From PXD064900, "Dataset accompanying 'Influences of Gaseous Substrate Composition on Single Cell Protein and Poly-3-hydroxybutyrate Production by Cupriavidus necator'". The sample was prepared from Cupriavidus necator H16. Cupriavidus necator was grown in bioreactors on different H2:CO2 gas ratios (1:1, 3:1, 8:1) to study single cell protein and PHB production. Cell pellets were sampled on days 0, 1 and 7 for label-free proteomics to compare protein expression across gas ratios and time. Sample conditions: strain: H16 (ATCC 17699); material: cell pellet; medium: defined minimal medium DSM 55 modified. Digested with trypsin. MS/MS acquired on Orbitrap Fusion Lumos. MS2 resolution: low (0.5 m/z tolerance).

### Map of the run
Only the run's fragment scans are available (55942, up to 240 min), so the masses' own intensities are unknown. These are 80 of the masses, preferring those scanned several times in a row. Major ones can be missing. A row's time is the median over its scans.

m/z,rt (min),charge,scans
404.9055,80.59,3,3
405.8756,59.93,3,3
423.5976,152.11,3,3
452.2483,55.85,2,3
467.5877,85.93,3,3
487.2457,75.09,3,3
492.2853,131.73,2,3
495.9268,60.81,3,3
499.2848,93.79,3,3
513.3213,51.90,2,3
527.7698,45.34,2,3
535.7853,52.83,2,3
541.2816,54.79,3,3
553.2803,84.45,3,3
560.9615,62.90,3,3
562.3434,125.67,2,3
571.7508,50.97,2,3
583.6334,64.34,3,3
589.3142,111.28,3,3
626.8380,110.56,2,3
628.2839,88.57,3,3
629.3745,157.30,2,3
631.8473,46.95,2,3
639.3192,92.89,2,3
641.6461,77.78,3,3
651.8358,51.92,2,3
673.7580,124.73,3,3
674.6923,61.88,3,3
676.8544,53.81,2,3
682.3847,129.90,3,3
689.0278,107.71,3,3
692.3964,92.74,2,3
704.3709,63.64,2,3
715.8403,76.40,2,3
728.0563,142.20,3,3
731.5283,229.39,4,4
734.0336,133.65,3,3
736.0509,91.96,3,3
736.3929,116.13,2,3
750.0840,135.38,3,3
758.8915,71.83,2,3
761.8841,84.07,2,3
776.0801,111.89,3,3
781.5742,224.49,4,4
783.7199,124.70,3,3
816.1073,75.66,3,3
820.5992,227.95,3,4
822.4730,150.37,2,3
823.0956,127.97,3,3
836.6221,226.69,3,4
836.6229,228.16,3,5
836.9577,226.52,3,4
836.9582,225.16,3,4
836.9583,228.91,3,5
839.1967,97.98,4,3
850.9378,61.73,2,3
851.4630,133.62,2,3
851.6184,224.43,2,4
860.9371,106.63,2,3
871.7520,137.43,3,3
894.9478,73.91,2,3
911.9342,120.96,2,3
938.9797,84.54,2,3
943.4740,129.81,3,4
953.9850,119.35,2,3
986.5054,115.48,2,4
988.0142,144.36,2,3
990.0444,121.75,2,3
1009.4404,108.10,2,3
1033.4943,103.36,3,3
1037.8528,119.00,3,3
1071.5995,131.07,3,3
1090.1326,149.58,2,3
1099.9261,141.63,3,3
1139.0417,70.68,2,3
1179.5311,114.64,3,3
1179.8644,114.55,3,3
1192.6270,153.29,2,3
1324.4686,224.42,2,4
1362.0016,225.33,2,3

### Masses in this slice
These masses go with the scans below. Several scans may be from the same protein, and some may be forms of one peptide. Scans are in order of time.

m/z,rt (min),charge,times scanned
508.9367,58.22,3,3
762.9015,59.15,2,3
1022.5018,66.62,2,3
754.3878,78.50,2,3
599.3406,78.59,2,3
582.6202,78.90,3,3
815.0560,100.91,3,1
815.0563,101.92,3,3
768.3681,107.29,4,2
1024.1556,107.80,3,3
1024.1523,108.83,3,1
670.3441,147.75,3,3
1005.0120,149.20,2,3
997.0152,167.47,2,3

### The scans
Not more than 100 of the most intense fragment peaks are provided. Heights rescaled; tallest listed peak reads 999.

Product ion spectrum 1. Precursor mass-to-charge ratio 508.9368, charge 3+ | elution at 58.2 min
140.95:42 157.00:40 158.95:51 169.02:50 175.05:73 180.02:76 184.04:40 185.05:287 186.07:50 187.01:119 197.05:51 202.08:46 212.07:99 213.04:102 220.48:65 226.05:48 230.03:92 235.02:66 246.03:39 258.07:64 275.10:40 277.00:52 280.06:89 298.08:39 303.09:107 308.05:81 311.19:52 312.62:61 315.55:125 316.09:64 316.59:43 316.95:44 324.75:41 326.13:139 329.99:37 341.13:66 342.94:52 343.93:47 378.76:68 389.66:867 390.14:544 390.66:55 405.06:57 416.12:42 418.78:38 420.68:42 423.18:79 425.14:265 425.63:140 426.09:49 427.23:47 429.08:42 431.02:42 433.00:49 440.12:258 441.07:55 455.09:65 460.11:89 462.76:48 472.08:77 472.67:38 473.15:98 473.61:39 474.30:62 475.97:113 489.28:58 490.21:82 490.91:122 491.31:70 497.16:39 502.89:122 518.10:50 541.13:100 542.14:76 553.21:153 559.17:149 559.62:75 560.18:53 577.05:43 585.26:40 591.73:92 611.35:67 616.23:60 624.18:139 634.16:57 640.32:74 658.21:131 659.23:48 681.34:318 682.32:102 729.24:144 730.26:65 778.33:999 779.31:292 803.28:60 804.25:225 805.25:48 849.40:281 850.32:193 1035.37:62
What each peak is: {"y1 +R": 175.05, "y2 +Q": 303.09, "y3 +H": 440.12, "y4 +L": 553.21, "y5 +A": 624.18, "y6 +G": 681.34, "y7 +P": 778.33, "y7^2+": 389.66, "y8 +A": 849.40, "y8^2+": 425.14, "y11^2+ +M[Oxidation]SV": 591.73, "b2 +QT": 230.03, "b4 +LM[Oxidation]": 490.21, "y1-H2O": 157.00, "b2-NH3": 213.04, "b3-NH3": 326.13, "b4-NH3": 473.15, "b5-H2O": 559.17, "b6-H2O": 658.21, "b7-H2O": 729.24, "a2": 202.08, "p-H2O^3+": 502.89, "y3 isotope": 441.07, "y6 isotope": 682.32, "y7 isotope": 779.31, "y8 isotope": 850.32}
Best match: QTLM[Oxidation]SVAPGALHQR
How sure: 99%
From: Fructose-1,6-bisphosphatase class 1 3 (fbp3, P19912) (or a close relative)

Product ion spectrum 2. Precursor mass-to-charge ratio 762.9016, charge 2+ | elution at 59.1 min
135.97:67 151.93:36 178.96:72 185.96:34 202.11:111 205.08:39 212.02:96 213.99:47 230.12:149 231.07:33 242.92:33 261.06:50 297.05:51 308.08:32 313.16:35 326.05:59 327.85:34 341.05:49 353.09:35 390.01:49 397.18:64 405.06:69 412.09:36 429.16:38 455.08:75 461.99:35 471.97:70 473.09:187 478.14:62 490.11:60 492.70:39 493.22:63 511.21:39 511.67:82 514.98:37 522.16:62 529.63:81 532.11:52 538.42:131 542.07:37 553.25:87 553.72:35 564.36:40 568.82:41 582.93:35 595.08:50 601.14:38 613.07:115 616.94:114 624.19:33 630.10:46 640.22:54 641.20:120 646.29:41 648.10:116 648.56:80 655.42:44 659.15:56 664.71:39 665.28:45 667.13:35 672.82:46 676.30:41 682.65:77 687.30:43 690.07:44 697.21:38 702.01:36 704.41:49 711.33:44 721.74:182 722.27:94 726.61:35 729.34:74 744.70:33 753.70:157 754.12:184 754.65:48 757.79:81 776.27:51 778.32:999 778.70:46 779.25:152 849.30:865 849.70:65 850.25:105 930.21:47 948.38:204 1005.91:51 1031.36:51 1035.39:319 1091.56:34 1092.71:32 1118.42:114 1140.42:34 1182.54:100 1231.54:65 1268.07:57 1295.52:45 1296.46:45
Same neutral mass as scan 1, at another charge. Recurring here: that scan's b2, b4, y4, y5, y7 and y8.
What each peak is: {"y4": 553.25, "y5 +A": 624.19, "y7 +PG": 778.32, "y8 +A": 849.30, "y9 +V": 948.38, "y10 +S": 1035.39, "y11 +M[Oxidation]": 1182.54, "y12 +L": 1295.52, "y12^2+": 648.56, "b2 +QT": 230.12, "b4 +LM[Oxidation]": 490.11, "b6 +SV": 676.30, "b2-H2O": 212.02, "b3-NH3": 326.05, "b4-NH3": 473.09, "b6-NH3": 659.15, "b7-H2O": 729.34, "a2": 202.11, "p-H2O^2+": 754.12, "y12 isotope": 1296.46}
Best match: QTLM[Oxidation]SVAPGALHQR
How sure: 99%
From: Fructose-1,6-bisphosphatase class 1 3 (fbp3, P19912) (or a close relative)

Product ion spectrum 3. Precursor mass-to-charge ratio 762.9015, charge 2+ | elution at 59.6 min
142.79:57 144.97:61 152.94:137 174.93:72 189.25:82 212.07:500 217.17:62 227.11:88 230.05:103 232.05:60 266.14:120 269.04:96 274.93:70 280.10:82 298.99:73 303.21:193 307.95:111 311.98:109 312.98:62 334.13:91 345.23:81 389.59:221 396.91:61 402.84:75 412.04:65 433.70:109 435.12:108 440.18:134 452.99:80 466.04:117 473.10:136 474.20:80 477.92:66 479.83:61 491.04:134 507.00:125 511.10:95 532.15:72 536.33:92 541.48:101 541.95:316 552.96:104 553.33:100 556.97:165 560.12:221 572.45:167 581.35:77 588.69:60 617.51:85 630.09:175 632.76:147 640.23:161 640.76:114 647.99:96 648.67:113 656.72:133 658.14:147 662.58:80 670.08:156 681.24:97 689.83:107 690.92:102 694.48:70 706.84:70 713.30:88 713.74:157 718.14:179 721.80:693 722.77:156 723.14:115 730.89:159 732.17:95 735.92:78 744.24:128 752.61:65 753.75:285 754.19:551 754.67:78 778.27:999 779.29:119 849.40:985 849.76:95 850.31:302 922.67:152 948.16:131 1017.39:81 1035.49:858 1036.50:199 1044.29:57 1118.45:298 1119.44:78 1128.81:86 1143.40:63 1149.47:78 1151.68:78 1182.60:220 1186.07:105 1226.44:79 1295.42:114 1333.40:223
The same neutral mass as scan 1, in a different charge state. Recurring here: that scan's b2, y1, y2, y3, y4, y6, y7 and y8.
What each peak is: {"y1 +R": 174.93, "y2 +Q": 303.21, "y3 +H": 440.18, "y4 +L": 553.33, "y6 +GA": 681.24, "y7 +P": 778.27, "y8 +A": 849.40, "y10 +SV": 1035.49, "y11 +M[Oxidation]": 1182.60, "b2 +QT": 230.05, "y4-NH3": 536.33, "b2-H2O": 212.07, "b4-NH3": 473.10, "b5-NH3": 560.12, "b6-H2O": 658.14, "p-H2O^2+": 754.19, "y7 isotope": 779.29, "y10 isotope": 1036.50}
Best match: QTLM[Oxidation]SVAPGALHQR
How sure: 99%
From: Fructose-1,6-bisphosphatase class 1 3 (fbp3, P19912) (or a close relative)

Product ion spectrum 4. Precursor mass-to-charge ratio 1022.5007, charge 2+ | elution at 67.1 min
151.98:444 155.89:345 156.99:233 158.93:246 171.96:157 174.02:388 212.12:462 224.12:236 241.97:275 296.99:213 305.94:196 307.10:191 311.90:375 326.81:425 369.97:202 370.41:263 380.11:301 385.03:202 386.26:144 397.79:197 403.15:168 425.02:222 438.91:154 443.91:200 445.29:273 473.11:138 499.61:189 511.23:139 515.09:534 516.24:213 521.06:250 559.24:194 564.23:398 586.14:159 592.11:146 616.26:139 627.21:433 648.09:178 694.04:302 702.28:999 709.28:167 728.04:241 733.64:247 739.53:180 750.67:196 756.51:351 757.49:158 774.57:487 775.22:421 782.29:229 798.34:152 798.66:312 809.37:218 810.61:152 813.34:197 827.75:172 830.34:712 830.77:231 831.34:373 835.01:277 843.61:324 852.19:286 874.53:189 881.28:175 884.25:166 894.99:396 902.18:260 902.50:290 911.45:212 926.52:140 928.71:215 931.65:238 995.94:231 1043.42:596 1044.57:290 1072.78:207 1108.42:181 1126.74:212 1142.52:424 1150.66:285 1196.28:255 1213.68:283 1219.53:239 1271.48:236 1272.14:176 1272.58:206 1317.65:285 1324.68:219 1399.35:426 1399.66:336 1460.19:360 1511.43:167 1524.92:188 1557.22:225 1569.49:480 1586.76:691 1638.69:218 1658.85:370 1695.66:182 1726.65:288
What each peak is: {"y3 +QQK": 403.15, "y6 +GEI": 702.28, "y7 +Q": 830.34, "y9 +NV": 1043.42, "y10 +V": 1142.52, "y11 +A": 1213.68, "y13 +EG": 1399.66, "b2 +AS": 158.93, "b10": 902.18, "y8-H2O": 911.45, "y16-H2O": 1638.69, "b3-H2O": 241.97, "b4-H2O": 369.97, "b10-H2O": 884.25, "y4 or b6": 516.24, "b9-H2O or y7-NH3": 813.34, "y9 isotope": 1044.57}
Best match: ASTQAGEEGAVNVQGEIQQK
How sure: 99%
From: Fructose-1,6-bisphosphatase class 1 3 (fbp3, P19912)

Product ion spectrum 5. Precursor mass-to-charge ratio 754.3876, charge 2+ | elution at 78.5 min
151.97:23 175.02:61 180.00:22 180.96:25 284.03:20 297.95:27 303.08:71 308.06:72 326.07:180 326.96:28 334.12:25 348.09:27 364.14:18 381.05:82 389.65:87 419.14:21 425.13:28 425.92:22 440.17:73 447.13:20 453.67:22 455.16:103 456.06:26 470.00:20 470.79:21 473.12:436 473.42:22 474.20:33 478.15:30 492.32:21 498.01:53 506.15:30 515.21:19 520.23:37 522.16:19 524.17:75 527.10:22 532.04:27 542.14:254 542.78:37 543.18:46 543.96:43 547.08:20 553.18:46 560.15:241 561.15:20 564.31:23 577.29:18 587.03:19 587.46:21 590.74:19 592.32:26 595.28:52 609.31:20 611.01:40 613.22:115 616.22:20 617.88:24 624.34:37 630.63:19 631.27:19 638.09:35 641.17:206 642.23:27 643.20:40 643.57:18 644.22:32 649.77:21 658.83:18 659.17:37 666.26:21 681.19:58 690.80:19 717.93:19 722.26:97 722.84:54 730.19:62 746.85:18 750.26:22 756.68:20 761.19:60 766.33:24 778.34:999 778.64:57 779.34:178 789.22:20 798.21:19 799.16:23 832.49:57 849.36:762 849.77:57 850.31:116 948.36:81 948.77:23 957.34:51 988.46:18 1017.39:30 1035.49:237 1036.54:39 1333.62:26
Against scan 3, the neutral mass is about 17.03 Da lighter. The peaks in common include that scan's y1, y2, y3, y4, y7, y8 and y10.
What each peak is: {"y1 +R": 175.02, "y2 +Q": 303.08, "y3 +H": 440.17, "y4 +L": 553.18, "y5 +A": 624.34, "y7 +PG": 778.34, "y7^2+": 389.65, "y8 +A": 849.36, "y8^2+": 425.13, "y9 +V": 948.36, "y10 +S": 1035.49, "b3 +[Gln->pyro-Glu]-QTL": 326.07, "b4 +M[Oxidation]": 473.12, "b5 +S": 560.15, "b6 +V": 659.17, "b7 +A": 730.19, "b13": 1333.62, "y10-H2O": 1017.39, "b3-H2O": 308.06, "b4-H2O": 455.16, "b5-H2O": 542.14, "b6-H2O": 641.17, "b5 isotope": 561.15, "y10 isotope": 1036.54}
Best match: [Gln->pyro-Glu]-QTLM[Oxidation]SVAPGALHQR
How sure: 99%
From: Fructose-1,6-bisphosphatase class 1 3 (fbp3, P19912) (or a close relative)

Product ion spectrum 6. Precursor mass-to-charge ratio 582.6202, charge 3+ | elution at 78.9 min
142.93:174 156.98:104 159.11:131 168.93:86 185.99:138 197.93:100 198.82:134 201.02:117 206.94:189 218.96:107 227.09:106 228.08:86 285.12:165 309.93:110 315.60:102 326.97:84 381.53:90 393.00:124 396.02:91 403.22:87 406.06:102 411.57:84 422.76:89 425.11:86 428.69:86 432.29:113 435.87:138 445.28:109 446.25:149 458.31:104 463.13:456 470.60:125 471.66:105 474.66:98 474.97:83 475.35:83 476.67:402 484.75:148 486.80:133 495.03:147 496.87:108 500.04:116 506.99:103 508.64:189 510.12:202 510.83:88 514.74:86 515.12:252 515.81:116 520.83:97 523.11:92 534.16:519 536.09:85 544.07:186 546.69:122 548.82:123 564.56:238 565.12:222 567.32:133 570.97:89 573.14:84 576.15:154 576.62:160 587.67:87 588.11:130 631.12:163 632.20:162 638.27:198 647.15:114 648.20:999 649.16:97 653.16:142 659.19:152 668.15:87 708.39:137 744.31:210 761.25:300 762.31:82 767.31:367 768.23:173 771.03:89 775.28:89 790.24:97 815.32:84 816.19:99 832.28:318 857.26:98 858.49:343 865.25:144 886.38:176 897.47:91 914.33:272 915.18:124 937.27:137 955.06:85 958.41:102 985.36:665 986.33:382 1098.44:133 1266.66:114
What each peak is: {"y4": 463.13, "y5 +A": 534.16, "y6 +N": 648.20, "y7 +I": 761.25, "y8 +A": 832.28, "y14^2+": 775.28, "b5": 510.12, "b6 +Q": 638.27, "b7 +E": 767.31, "b8 +F": 914.33, "b9 +A": 985.36, "b10 +I": 1098.44, "y1-H2O": 156.98, "y7-NH3": 744.31, "y6 isotope": 649.16, "y7 isotope": 762.31, "b7 isotope": 768.23, "b8 isotope": 915.18, "b9 isotope": 986.33}
Best match: VPPDTQEFAINASNSR
How sure: 99%
From: Fructose-1,6-bisphosphatase class 1 3 (fbp3, P19912)

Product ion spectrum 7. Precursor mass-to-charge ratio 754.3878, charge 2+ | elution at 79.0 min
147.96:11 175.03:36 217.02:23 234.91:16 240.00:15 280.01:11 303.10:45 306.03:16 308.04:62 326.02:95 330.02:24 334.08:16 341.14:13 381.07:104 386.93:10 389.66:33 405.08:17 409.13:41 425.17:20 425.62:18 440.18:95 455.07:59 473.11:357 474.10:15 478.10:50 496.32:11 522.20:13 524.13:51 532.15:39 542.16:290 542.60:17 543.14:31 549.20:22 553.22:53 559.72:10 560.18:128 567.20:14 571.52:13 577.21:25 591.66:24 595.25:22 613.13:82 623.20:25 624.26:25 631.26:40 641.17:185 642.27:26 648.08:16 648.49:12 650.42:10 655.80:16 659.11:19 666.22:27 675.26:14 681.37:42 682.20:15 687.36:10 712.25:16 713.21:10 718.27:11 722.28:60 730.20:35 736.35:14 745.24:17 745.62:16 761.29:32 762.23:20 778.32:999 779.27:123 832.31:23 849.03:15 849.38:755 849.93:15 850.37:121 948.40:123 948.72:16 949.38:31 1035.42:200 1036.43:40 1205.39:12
Same precursor as scan 5. The peaks in common include scan 5's y4, y5, y7, y7^2+, y8, y8^2+, y9 and y10.
What each peak is: {"y1 +R": 175.03, "y2 +Q": 303.10, "y3 +H": 440.18, "y4 +L": 553.22, "y5 +A": 624.26, "y6 +G": 681.37, "y7 +P": 778.32, "y7^2+": 389.66, "y8 +A": 849.38, "y8^2+": 425.17, "y9 +V": 948.40, "y10 +S": 1035.42, "y11^2+ +M[Oxidation]": 591.66, "b3 +[Gln->pyro-Glu]-QTL": 326.02, "b4 +M[Oxidation]": 473.11, "b5 +S": 560.18, "b7 +VA": 730.20, "y7-NH3": 761.29, "y8-NH3": 832.31, "b3-H2O": 308.04, "b4-H2O": 455.07, "b5-H2O": 542.16, "b6-H2O": 641.17, "a5": 532.15, "a6": 631.26, "b4 isotope": 474.10, "y6 isotope": 682.20, "y7-NH3 isotope": 762.23, "y7 isotope": 779.27, "y10 isotope": 1036.43}
Best match: [Gln->pyro-Glu]-QTLM[Oxidation]SVAPGALHQR
How sure: 99%
From: Fructose-1,6-bisphosphatase class 1 3 (fbp3, P19912) (or a close relative)

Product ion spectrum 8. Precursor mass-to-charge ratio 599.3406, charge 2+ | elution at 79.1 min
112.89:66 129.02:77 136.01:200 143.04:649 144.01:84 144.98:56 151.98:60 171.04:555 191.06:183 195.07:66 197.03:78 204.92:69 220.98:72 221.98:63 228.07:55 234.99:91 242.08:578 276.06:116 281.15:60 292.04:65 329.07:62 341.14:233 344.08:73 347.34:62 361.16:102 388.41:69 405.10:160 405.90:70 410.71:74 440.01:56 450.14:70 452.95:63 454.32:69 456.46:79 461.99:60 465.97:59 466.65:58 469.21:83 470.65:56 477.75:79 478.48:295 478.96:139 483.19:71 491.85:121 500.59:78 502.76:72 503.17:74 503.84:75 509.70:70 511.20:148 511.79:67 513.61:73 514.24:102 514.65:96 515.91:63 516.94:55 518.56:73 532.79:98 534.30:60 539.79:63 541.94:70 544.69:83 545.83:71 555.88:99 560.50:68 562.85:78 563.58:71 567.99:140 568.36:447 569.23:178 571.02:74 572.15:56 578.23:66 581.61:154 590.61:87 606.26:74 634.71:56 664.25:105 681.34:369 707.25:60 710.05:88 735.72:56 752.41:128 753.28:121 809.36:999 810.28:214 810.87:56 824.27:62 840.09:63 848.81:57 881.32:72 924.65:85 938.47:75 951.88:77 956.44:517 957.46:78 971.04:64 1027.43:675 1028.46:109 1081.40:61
What each peak is: {"y3 +HGK": 341.14, "y4 +L": 454.32, "y5 +G": 511.20, "y6 +G": 568.36, "y7 +L": 681.34, "y8 +A": 752.41, "y9 +G": 809.36, "y9^2+": 405.10, "y10 +F": 956.44, "y10^2+": 478.96, "y11 +A": 1027.43, "y11^2+": 514.24, "b2 +AV": 171.04, "b3 +A": 242.08, "y1-H2O": 129.02, "y7-NH3": 664.25, "y10-H2O": 938.47, "a2": 143.04, "a4": 361.16, "y6 isotope": 569.23, "y9 isotope": 810.28, "y10 isotope": 957.46, "y11 isotope": 1028.46}
Best match: AVAFGALGGLHGK
How sure: 99%
From: Fructose-1,6-bisphosphatase class 1 3 (fbp3, P19912) (or a close relative)

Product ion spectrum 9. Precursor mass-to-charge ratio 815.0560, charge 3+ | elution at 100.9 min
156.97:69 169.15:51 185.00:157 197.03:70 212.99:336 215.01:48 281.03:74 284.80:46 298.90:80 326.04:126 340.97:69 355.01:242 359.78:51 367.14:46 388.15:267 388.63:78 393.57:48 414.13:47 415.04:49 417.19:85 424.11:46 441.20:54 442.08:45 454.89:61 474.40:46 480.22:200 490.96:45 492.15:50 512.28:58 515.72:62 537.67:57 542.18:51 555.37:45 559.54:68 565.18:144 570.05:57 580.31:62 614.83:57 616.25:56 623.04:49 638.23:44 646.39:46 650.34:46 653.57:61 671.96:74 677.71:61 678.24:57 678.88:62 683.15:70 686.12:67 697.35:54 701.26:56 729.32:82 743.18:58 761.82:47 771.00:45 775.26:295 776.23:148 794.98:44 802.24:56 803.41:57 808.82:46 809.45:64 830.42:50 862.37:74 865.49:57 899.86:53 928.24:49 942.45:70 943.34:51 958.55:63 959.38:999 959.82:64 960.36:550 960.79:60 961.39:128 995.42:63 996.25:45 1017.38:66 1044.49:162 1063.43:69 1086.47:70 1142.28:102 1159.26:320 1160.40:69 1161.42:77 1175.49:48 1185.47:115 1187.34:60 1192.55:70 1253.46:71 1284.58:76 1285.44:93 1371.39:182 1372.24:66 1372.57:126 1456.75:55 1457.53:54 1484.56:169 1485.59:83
What each peak is: {"y4": 565.18, "y5 +L": 678.24, "y6 +P": 775.26, "y6^2+": 388.15, "y7 +S": 862.37, "y8 +P": 959.38, "y8^2+": 480.22, "y11 +PDL": 1284.58, "b6": 701.26, "b9 +NQT": 1044.49, "b10 +D": 1159.26, "b10^2+": 580.31, "b12 +PD": 1371.39, "b13 +L": 1484.56, "b10-NH3": 1142.28, "a2": 215.01, "y6 isotope": 776.23, "b10 isotope": 1160.40, "b12 isotope": 1372.24, "b13 isotope": 1485.59}
Best match: IEGYHTNQTDPDLPSPLFNER
How sure: 99%
From: Fructose-1,6-bisphosphatase class 1 3 (fbp3, P19912)

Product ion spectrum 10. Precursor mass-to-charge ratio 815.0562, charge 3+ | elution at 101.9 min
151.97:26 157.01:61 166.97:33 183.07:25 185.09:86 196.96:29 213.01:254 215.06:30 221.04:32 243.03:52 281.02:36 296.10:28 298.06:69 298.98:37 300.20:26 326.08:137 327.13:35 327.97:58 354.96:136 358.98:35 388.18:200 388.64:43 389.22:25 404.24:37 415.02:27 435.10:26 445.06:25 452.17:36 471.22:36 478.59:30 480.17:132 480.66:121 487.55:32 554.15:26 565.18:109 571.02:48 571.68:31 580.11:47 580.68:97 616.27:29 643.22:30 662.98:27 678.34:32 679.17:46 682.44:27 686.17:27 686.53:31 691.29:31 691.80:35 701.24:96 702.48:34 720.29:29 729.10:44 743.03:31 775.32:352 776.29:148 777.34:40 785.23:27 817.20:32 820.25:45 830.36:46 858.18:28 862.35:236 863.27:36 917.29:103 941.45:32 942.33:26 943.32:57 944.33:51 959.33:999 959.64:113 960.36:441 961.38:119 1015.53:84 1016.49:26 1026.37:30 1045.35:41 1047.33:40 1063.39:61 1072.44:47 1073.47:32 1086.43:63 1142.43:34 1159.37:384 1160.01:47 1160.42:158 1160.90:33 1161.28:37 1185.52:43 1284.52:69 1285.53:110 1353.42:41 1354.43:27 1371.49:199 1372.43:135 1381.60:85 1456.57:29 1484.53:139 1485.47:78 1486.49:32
Same precursor as scan 9. The peaks in common include that scan's y4, y5, y6, y6^2+, y7, y8, y8^2+ and y11.
What each peak is: {"y4": 565.18, "y5 +L": 678.34, "y6 +P": 775.32, "y6^2+": 388.18, "y7 +S": 862.35, "y8 +P": 959.33, "y8^2+": 480.17, "y11 +PDL": 1284.52, "b2 +IE": 243.03, "b6": 701.24, "b8 +NQ": 943.32, "b10 +TD": 1159.37, "b10^2+": 580.68, "b12 +PD": 1371.49, "b12^2+": 686.17, "b13 +L": 1484.53, "y1-H2O": 157.01, "y8-H2O": 941.45, "y12-H2O": 1381.60, "b9-H2O": 1026.37, "b10-NH3": 1142.43, "a2": 215.06, "y6 isotope": 776.29, "y7 isotope": 863.27, "b12 isotope": 1372.43, "b13 isotope": 1485.47}
Best match: IEGYHTNQTDPDLPSPLFNER
How sure: 99%
From: Fructose-1,6-bisphosphatase class 1 3 (fbp3, P19912)

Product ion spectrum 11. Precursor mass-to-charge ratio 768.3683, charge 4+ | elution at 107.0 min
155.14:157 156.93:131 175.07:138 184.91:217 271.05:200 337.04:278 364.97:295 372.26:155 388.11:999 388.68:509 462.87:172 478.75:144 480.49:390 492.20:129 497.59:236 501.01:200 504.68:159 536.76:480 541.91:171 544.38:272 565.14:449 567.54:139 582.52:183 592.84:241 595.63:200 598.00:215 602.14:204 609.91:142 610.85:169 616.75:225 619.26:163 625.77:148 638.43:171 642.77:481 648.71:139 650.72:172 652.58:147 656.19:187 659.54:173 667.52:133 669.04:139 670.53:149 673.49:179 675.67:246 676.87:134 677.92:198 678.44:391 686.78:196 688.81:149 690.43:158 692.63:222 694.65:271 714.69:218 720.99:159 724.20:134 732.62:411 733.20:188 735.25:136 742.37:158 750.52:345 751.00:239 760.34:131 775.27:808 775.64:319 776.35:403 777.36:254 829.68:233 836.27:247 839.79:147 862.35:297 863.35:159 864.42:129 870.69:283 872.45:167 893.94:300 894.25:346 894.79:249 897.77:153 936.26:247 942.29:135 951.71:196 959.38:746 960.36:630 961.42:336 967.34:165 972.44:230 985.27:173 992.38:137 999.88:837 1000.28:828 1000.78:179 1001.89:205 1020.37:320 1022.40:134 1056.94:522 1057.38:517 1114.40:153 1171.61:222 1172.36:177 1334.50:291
Relative to scan 10, the neutral mass is about 627.30 Da heavier. Shared peaks include that scan's y4, y5, y6, y6^2+, y7 and y8. Shifted by that mass, divided by the ion's charge: that scan's b10^2+ to 894.25 (b15^2+ here), b12^2+ to 999.88 (b17^2+ here).
What each peak is: {"y1 +R": 175.07, "y4 +FNE": 565.14, "y5 +L": 678.44, "y6 +P": 775.27, "y6^2+": 388.11, "y7 +S": 862.35, "y8 +P": 959.38, "y11^2+ +PDL": 642.77, "y13^2+ +TD": 750.52, "b15^2+": 894.25, "b17^2+ +PD": 999.88, "b18^2+ +L": 1056.94, "b14^2+ or b22^3+": 836.27, "b16^2+ or y8-NH3": 942.29, "y7 isotope": 863.35}
Best match: NEVERIEGYHTNQTDPDLPSPLFNER
How sure: 99%
From: Fructose-1,6-bisphosphatase class 1 3 (fbp3, P19912)

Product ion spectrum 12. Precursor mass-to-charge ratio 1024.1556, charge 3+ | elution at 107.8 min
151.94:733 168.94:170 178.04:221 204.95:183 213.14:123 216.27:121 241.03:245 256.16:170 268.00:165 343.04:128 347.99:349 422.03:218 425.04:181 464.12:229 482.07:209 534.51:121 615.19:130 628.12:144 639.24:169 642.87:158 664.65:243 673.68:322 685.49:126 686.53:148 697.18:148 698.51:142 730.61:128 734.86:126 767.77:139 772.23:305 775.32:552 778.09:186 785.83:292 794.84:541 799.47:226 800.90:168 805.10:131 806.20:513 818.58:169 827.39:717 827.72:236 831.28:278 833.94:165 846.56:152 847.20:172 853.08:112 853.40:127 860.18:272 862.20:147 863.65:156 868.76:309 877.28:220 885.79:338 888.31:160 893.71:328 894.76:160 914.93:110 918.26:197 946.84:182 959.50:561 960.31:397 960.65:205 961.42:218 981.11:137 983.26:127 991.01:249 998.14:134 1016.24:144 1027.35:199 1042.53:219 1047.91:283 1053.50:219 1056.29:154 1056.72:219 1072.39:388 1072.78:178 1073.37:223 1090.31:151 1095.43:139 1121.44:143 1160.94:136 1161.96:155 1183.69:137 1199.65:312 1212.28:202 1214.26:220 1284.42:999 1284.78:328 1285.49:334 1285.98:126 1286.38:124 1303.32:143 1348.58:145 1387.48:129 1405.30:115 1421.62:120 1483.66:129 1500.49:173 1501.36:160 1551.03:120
The same neutral mass as scan 11, in a different charge state. The peaks in common include that scan's b18^2+, y6, y7, y8 and y11^2+.
What each peak is: {"y6": 775.32, "y7 +S": 862.20, "y8 +P": 959.50, "y11 +PDL": 1284.42, "y11^2+": 642.87, "y13 +TD": 1500.49, "b3 +NEV": 343.04, "b5 +ER": 628.12, "b8^2+ +IEG": 464.12, "b9 +Y": 1090.31, "b13^2+": 785.83, "b15^2+ +TD": 893.71, "b18^2+ +PDL": 1056.72, "b7-NH3": 853.40, "b14-H2O^2+": 827.39, "y17^2+ or b17-H2O^2+": 991.01, "y9 or y18^2+": 1072.39, "y8 isotope": 960.31, "y13 isotope": 1501.36}
Best match: NEVERIEGYHTNQTDPDLPSPLFNER
How sure: 90%
From: Fructose-1,6-bisphosphatase class 1 3 (fbp3, P19912)

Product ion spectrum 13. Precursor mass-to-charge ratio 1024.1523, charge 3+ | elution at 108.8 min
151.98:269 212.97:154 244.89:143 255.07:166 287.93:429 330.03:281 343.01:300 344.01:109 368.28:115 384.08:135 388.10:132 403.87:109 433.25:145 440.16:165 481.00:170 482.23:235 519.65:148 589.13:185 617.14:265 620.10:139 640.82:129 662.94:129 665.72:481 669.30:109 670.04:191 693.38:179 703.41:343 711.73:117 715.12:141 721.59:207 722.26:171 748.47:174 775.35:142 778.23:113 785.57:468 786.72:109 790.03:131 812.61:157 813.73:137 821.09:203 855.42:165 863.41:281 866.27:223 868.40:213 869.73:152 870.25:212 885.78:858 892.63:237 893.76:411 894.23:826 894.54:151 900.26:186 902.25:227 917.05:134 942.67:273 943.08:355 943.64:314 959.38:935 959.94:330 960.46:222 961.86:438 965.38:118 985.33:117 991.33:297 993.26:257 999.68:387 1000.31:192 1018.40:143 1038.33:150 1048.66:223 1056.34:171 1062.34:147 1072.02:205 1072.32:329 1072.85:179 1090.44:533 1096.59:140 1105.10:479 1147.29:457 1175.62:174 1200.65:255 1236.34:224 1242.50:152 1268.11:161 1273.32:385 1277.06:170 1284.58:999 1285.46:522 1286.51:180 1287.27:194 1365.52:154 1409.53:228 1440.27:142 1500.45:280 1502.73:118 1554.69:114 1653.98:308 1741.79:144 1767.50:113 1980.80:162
The same neutral mass as scan 11, in a different charge state, but 2 min later. The peaks in common include that scan's b15^2+, b17^2+, y6, y6^2+ and y8.
What each peak is: {"y6": 775.35, "y6^2+": 388.10, "y8 +PS": 959.38, "y11 +PDL": 1284.58, "y13 +TD": 1500.45, "y17": 1980.80, "b3 +NEV": 343.01, "b7": 870.25, "b9 +GY": 1090.44, "b13^2+": 785.57, "b15^2+ +TD": 894.23, "b16^2+ +P": 942.67, "b17^2+ +D": 999.68, "b18^2+ +L": 1056.34, "b19^2+ +P": 1105.10, "y9 or y18^2+": 1072.32, "p-H2O^3+": 1018.40, "y11 isotope": 1285.46}
Best match: NEVERIEGYHTNQTDPDLPSPLFNER
How sure: 90%
From: Fructose-1,6-bisphosphatase class 1 3 (fbp3, P19912)

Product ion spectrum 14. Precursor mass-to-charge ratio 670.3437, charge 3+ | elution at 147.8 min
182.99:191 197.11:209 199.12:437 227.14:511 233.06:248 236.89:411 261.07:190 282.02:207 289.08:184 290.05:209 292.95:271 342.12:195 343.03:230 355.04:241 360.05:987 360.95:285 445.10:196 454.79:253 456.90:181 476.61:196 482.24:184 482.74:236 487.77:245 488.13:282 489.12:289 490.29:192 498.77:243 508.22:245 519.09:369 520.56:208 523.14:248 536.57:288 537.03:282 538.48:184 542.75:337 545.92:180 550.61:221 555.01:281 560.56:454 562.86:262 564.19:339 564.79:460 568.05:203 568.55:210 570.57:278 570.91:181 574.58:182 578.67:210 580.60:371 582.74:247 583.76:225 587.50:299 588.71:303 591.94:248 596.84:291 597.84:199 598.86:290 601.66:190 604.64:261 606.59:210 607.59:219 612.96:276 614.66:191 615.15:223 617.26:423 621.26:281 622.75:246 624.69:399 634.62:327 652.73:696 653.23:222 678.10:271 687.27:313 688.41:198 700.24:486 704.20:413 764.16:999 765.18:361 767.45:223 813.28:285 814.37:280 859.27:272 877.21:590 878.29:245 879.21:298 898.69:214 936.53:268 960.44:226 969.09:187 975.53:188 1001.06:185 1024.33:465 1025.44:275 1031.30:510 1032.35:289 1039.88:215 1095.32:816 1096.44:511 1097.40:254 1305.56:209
What each peak is: {"y3 +GGR": 289.08, "y4 +A": 360.05, "y5 +Q": 488.13, "y6 +E": 617.26, "y7 +M[Oxidation]": 764.16, "y8 +L": 877.21, "y9 +F": 1024.33, "y10 +A": 1095.32, "y11^2+ +I": 604.64, "y12 +P": 1305.56, "y12^2+": 653.23, "b2 +LL": 227.14, "b4 +YE": 519.09, "b6 +AN": 704.20, "y4-NH3": 343.03, "y8-H2O": 859.27, "a2": 199.12, "y4 isotope": 360.95, "y7 isotope": 765.18, "y8 isotope": 878.29, "y9 isotope": 1025.44, "y10 isotope": 1096.44}
Best match: LLYEANPIAFLM[Oxidation]EQAGGR
How sure: 99%
From: Fructose-1,6-bisphosphatase class 1 3 (fbp3, P19912) (or a close relative)

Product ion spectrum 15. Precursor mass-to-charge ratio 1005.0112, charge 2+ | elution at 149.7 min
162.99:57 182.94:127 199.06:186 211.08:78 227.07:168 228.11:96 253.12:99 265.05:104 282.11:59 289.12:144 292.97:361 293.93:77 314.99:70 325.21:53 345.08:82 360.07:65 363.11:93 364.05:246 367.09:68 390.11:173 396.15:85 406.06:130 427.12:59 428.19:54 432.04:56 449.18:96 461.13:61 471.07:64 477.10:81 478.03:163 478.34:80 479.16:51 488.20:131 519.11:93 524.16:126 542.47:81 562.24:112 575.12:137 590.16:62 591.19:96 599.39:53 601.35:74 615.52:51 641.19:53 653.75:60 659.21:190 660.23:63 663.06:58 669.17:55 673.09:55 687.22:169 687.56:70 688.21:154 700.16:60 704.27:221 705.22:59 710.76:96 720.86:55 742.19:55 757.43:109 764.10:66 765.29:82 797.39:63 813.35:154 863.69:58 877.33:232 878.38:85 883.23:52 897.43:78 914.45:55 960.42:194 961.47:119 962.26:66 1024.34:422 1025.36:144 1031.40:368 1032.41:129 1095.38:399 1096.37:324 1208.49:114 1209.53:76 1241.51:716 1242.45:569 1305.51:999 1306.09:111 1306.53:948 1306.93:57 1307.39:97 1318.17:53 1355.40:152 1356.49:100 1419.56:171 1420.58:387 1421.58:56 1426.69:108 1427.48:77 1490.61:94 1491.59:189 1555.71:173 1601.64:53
Same neutral mass as scan 14, at another charge, but 2 min later. Recurring here: scan 14's y3, y4, y5, y7, y8, y9, y10 and y12.
What each peak is: {"y3 +GGR": 289.12, "y4 +A": 360.07, "y5 +Q": 488.20, "y7 +M[Oxidation]E": 764.10, "y8 +L": 877.33, "y9 +F": 1024.34, "y10 +A": 1095.38, "y11 +I": 1208.49, "y12 +P": 1305.51, "y13 +N": 1419.56, "y13^2+": 710.76, "y14 +A": 1490.61, "b2 +LL": 227.07, "b3 +Y": 390.11, "b4 +E": 519.11, "b5 +A": 590.16, "b6 +N": 704.27, "b8 +PI": 914.45, "y5-NH3": 471.07, "y15-H2O": 1601.64, "b6-NH3": 687.22, "b8-NH3": 897.43, "a2": 199.06, "a5": 562.24, "b6 isotope": 705.22, "y8 isotope": 878.38, "y9 isotope": 1025.36, "y10 isotope": 1096.37, "y11 isotope": 1209.53}
Best match: LLYEANPIAFLM[Oxidation]EQAGGR
How sure: 99%
From: Fructose-1,6-bisphosphatase class 1 3 (fbp3, P19912) (or a close relative)

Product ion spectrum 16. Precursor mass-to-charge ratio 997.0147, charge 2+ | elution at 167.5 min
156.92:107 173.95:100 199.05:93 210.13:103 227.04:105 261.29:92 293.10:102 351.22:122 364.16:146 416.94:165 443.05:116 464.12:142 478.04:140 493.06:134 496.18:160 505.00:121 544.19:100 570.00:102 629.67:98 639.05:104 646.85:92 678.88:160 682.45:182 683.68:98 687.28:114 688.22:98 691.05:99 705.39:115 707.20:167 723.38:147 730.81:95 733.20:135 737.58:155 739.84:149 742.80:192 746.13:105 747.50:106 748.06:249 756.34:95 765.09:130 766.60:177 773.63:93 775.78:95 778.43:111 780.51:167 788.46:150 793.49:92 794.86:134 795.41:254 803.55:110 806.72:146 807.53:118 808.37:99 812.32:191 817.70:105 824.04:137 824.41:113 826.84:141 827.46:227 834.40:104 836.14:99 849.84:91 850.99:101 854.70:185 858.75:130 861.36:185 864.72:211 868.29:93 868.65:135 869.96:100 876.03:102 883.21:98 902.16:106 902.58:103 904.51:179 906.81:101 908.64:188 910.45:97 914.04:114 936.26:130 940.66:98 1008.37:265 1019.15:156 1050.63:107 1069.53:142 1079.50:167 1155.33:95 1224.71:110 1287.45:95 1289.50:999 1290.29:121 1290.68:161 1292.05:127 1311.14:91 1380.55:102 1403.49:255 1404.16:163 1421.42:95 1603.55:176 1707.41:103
Against scan 15, this peptide measures about 15.99 Da lighter. The peaks in common include that scan's b2. Shifted by that mass: scan 15's y7 to 748.06, y8 to 861.36, y9 to 1008.37, y10 to 1079.50, y12 to 1289.50.
What each peak is: {"y7": 748.06, "y8 +L": 861.36, "y9 +F": 1008.37, "y10 +A": 1079.50, "y12 +PI": 1289.50, "y13 +N": 1403.49, "y15 +EA": 1603.55, "b2 +LL": 227.04, "y1-H2O": 156.92, "b6-NH3": 687.28, "a2": 199.05}
Best match: LLYEANPIAFLMEQAGGR
How sure: 99%
From: Fructose-1,6-bisphosphatase class 1 3 (fbp3, P19912) (or a close relative)

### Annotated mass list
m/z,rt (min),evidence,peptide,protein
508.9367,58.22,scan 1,QTLM[Oxidation]SVAPGALHQR,fbp3 (or a close relative)
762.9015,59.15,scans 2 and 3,QTLM[Oxidation]SVAPGALHQR,fbp3 (or a close relative)
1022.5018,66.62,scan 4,ASTQAGEEGAVNVQGEIQQK,fbp3
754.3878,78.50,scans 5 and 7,[Gln->pyro-Glu]-QTLM[Oxidation]SVAPGALHQR,fbp3 (or a close relative)
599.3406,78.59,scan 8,AVAFGALGGLHGK,fbp3 (or a close relative)
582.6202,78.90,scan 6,VPPDTQEFAINASNSR,fbp3
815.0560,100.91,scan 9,IEGYHTNQTDPDLPSPLFNER,fbp3
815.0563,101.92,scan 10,IEGYHTNQTDPDLPSPLFNER,fbp3
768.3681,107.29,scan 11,NEVERIEGYHTNQTDPDLPSPLFNER,fbp3
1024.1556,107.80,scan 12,NEVERIEGYHTNQTDPDLPSPLFNER,fbp3
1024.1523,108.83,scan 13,NEVERIEGYHTNQTDPDLPSPLFNER,fbp3
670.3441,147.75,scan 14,LLYEANPIAFLM[Oxidation]EQAGGR,fbp3 (or a close relative)
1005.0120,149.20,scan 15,LLYEANPIAFLM[Oxidation]EQAGGR,fbp3 (or a close relative)
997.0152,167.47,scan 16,LLYEANPIAFLMEQAGGR,fbp3 (or a close relative)

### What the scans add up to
- Scans 1, 2, 3, 4, 5, 6, 7, 8, 9, 10, 11, 12, 13, 14, 15 and 16: 7 peptides of Fructose-1,6-bisphosphatase class 1 3 (fbp3, P19912). These scans cover residues 44-76, 208-223, 287-304, 310-323 and 332-357 of its 364 residues. 3 of the peptides could also come from a close relative.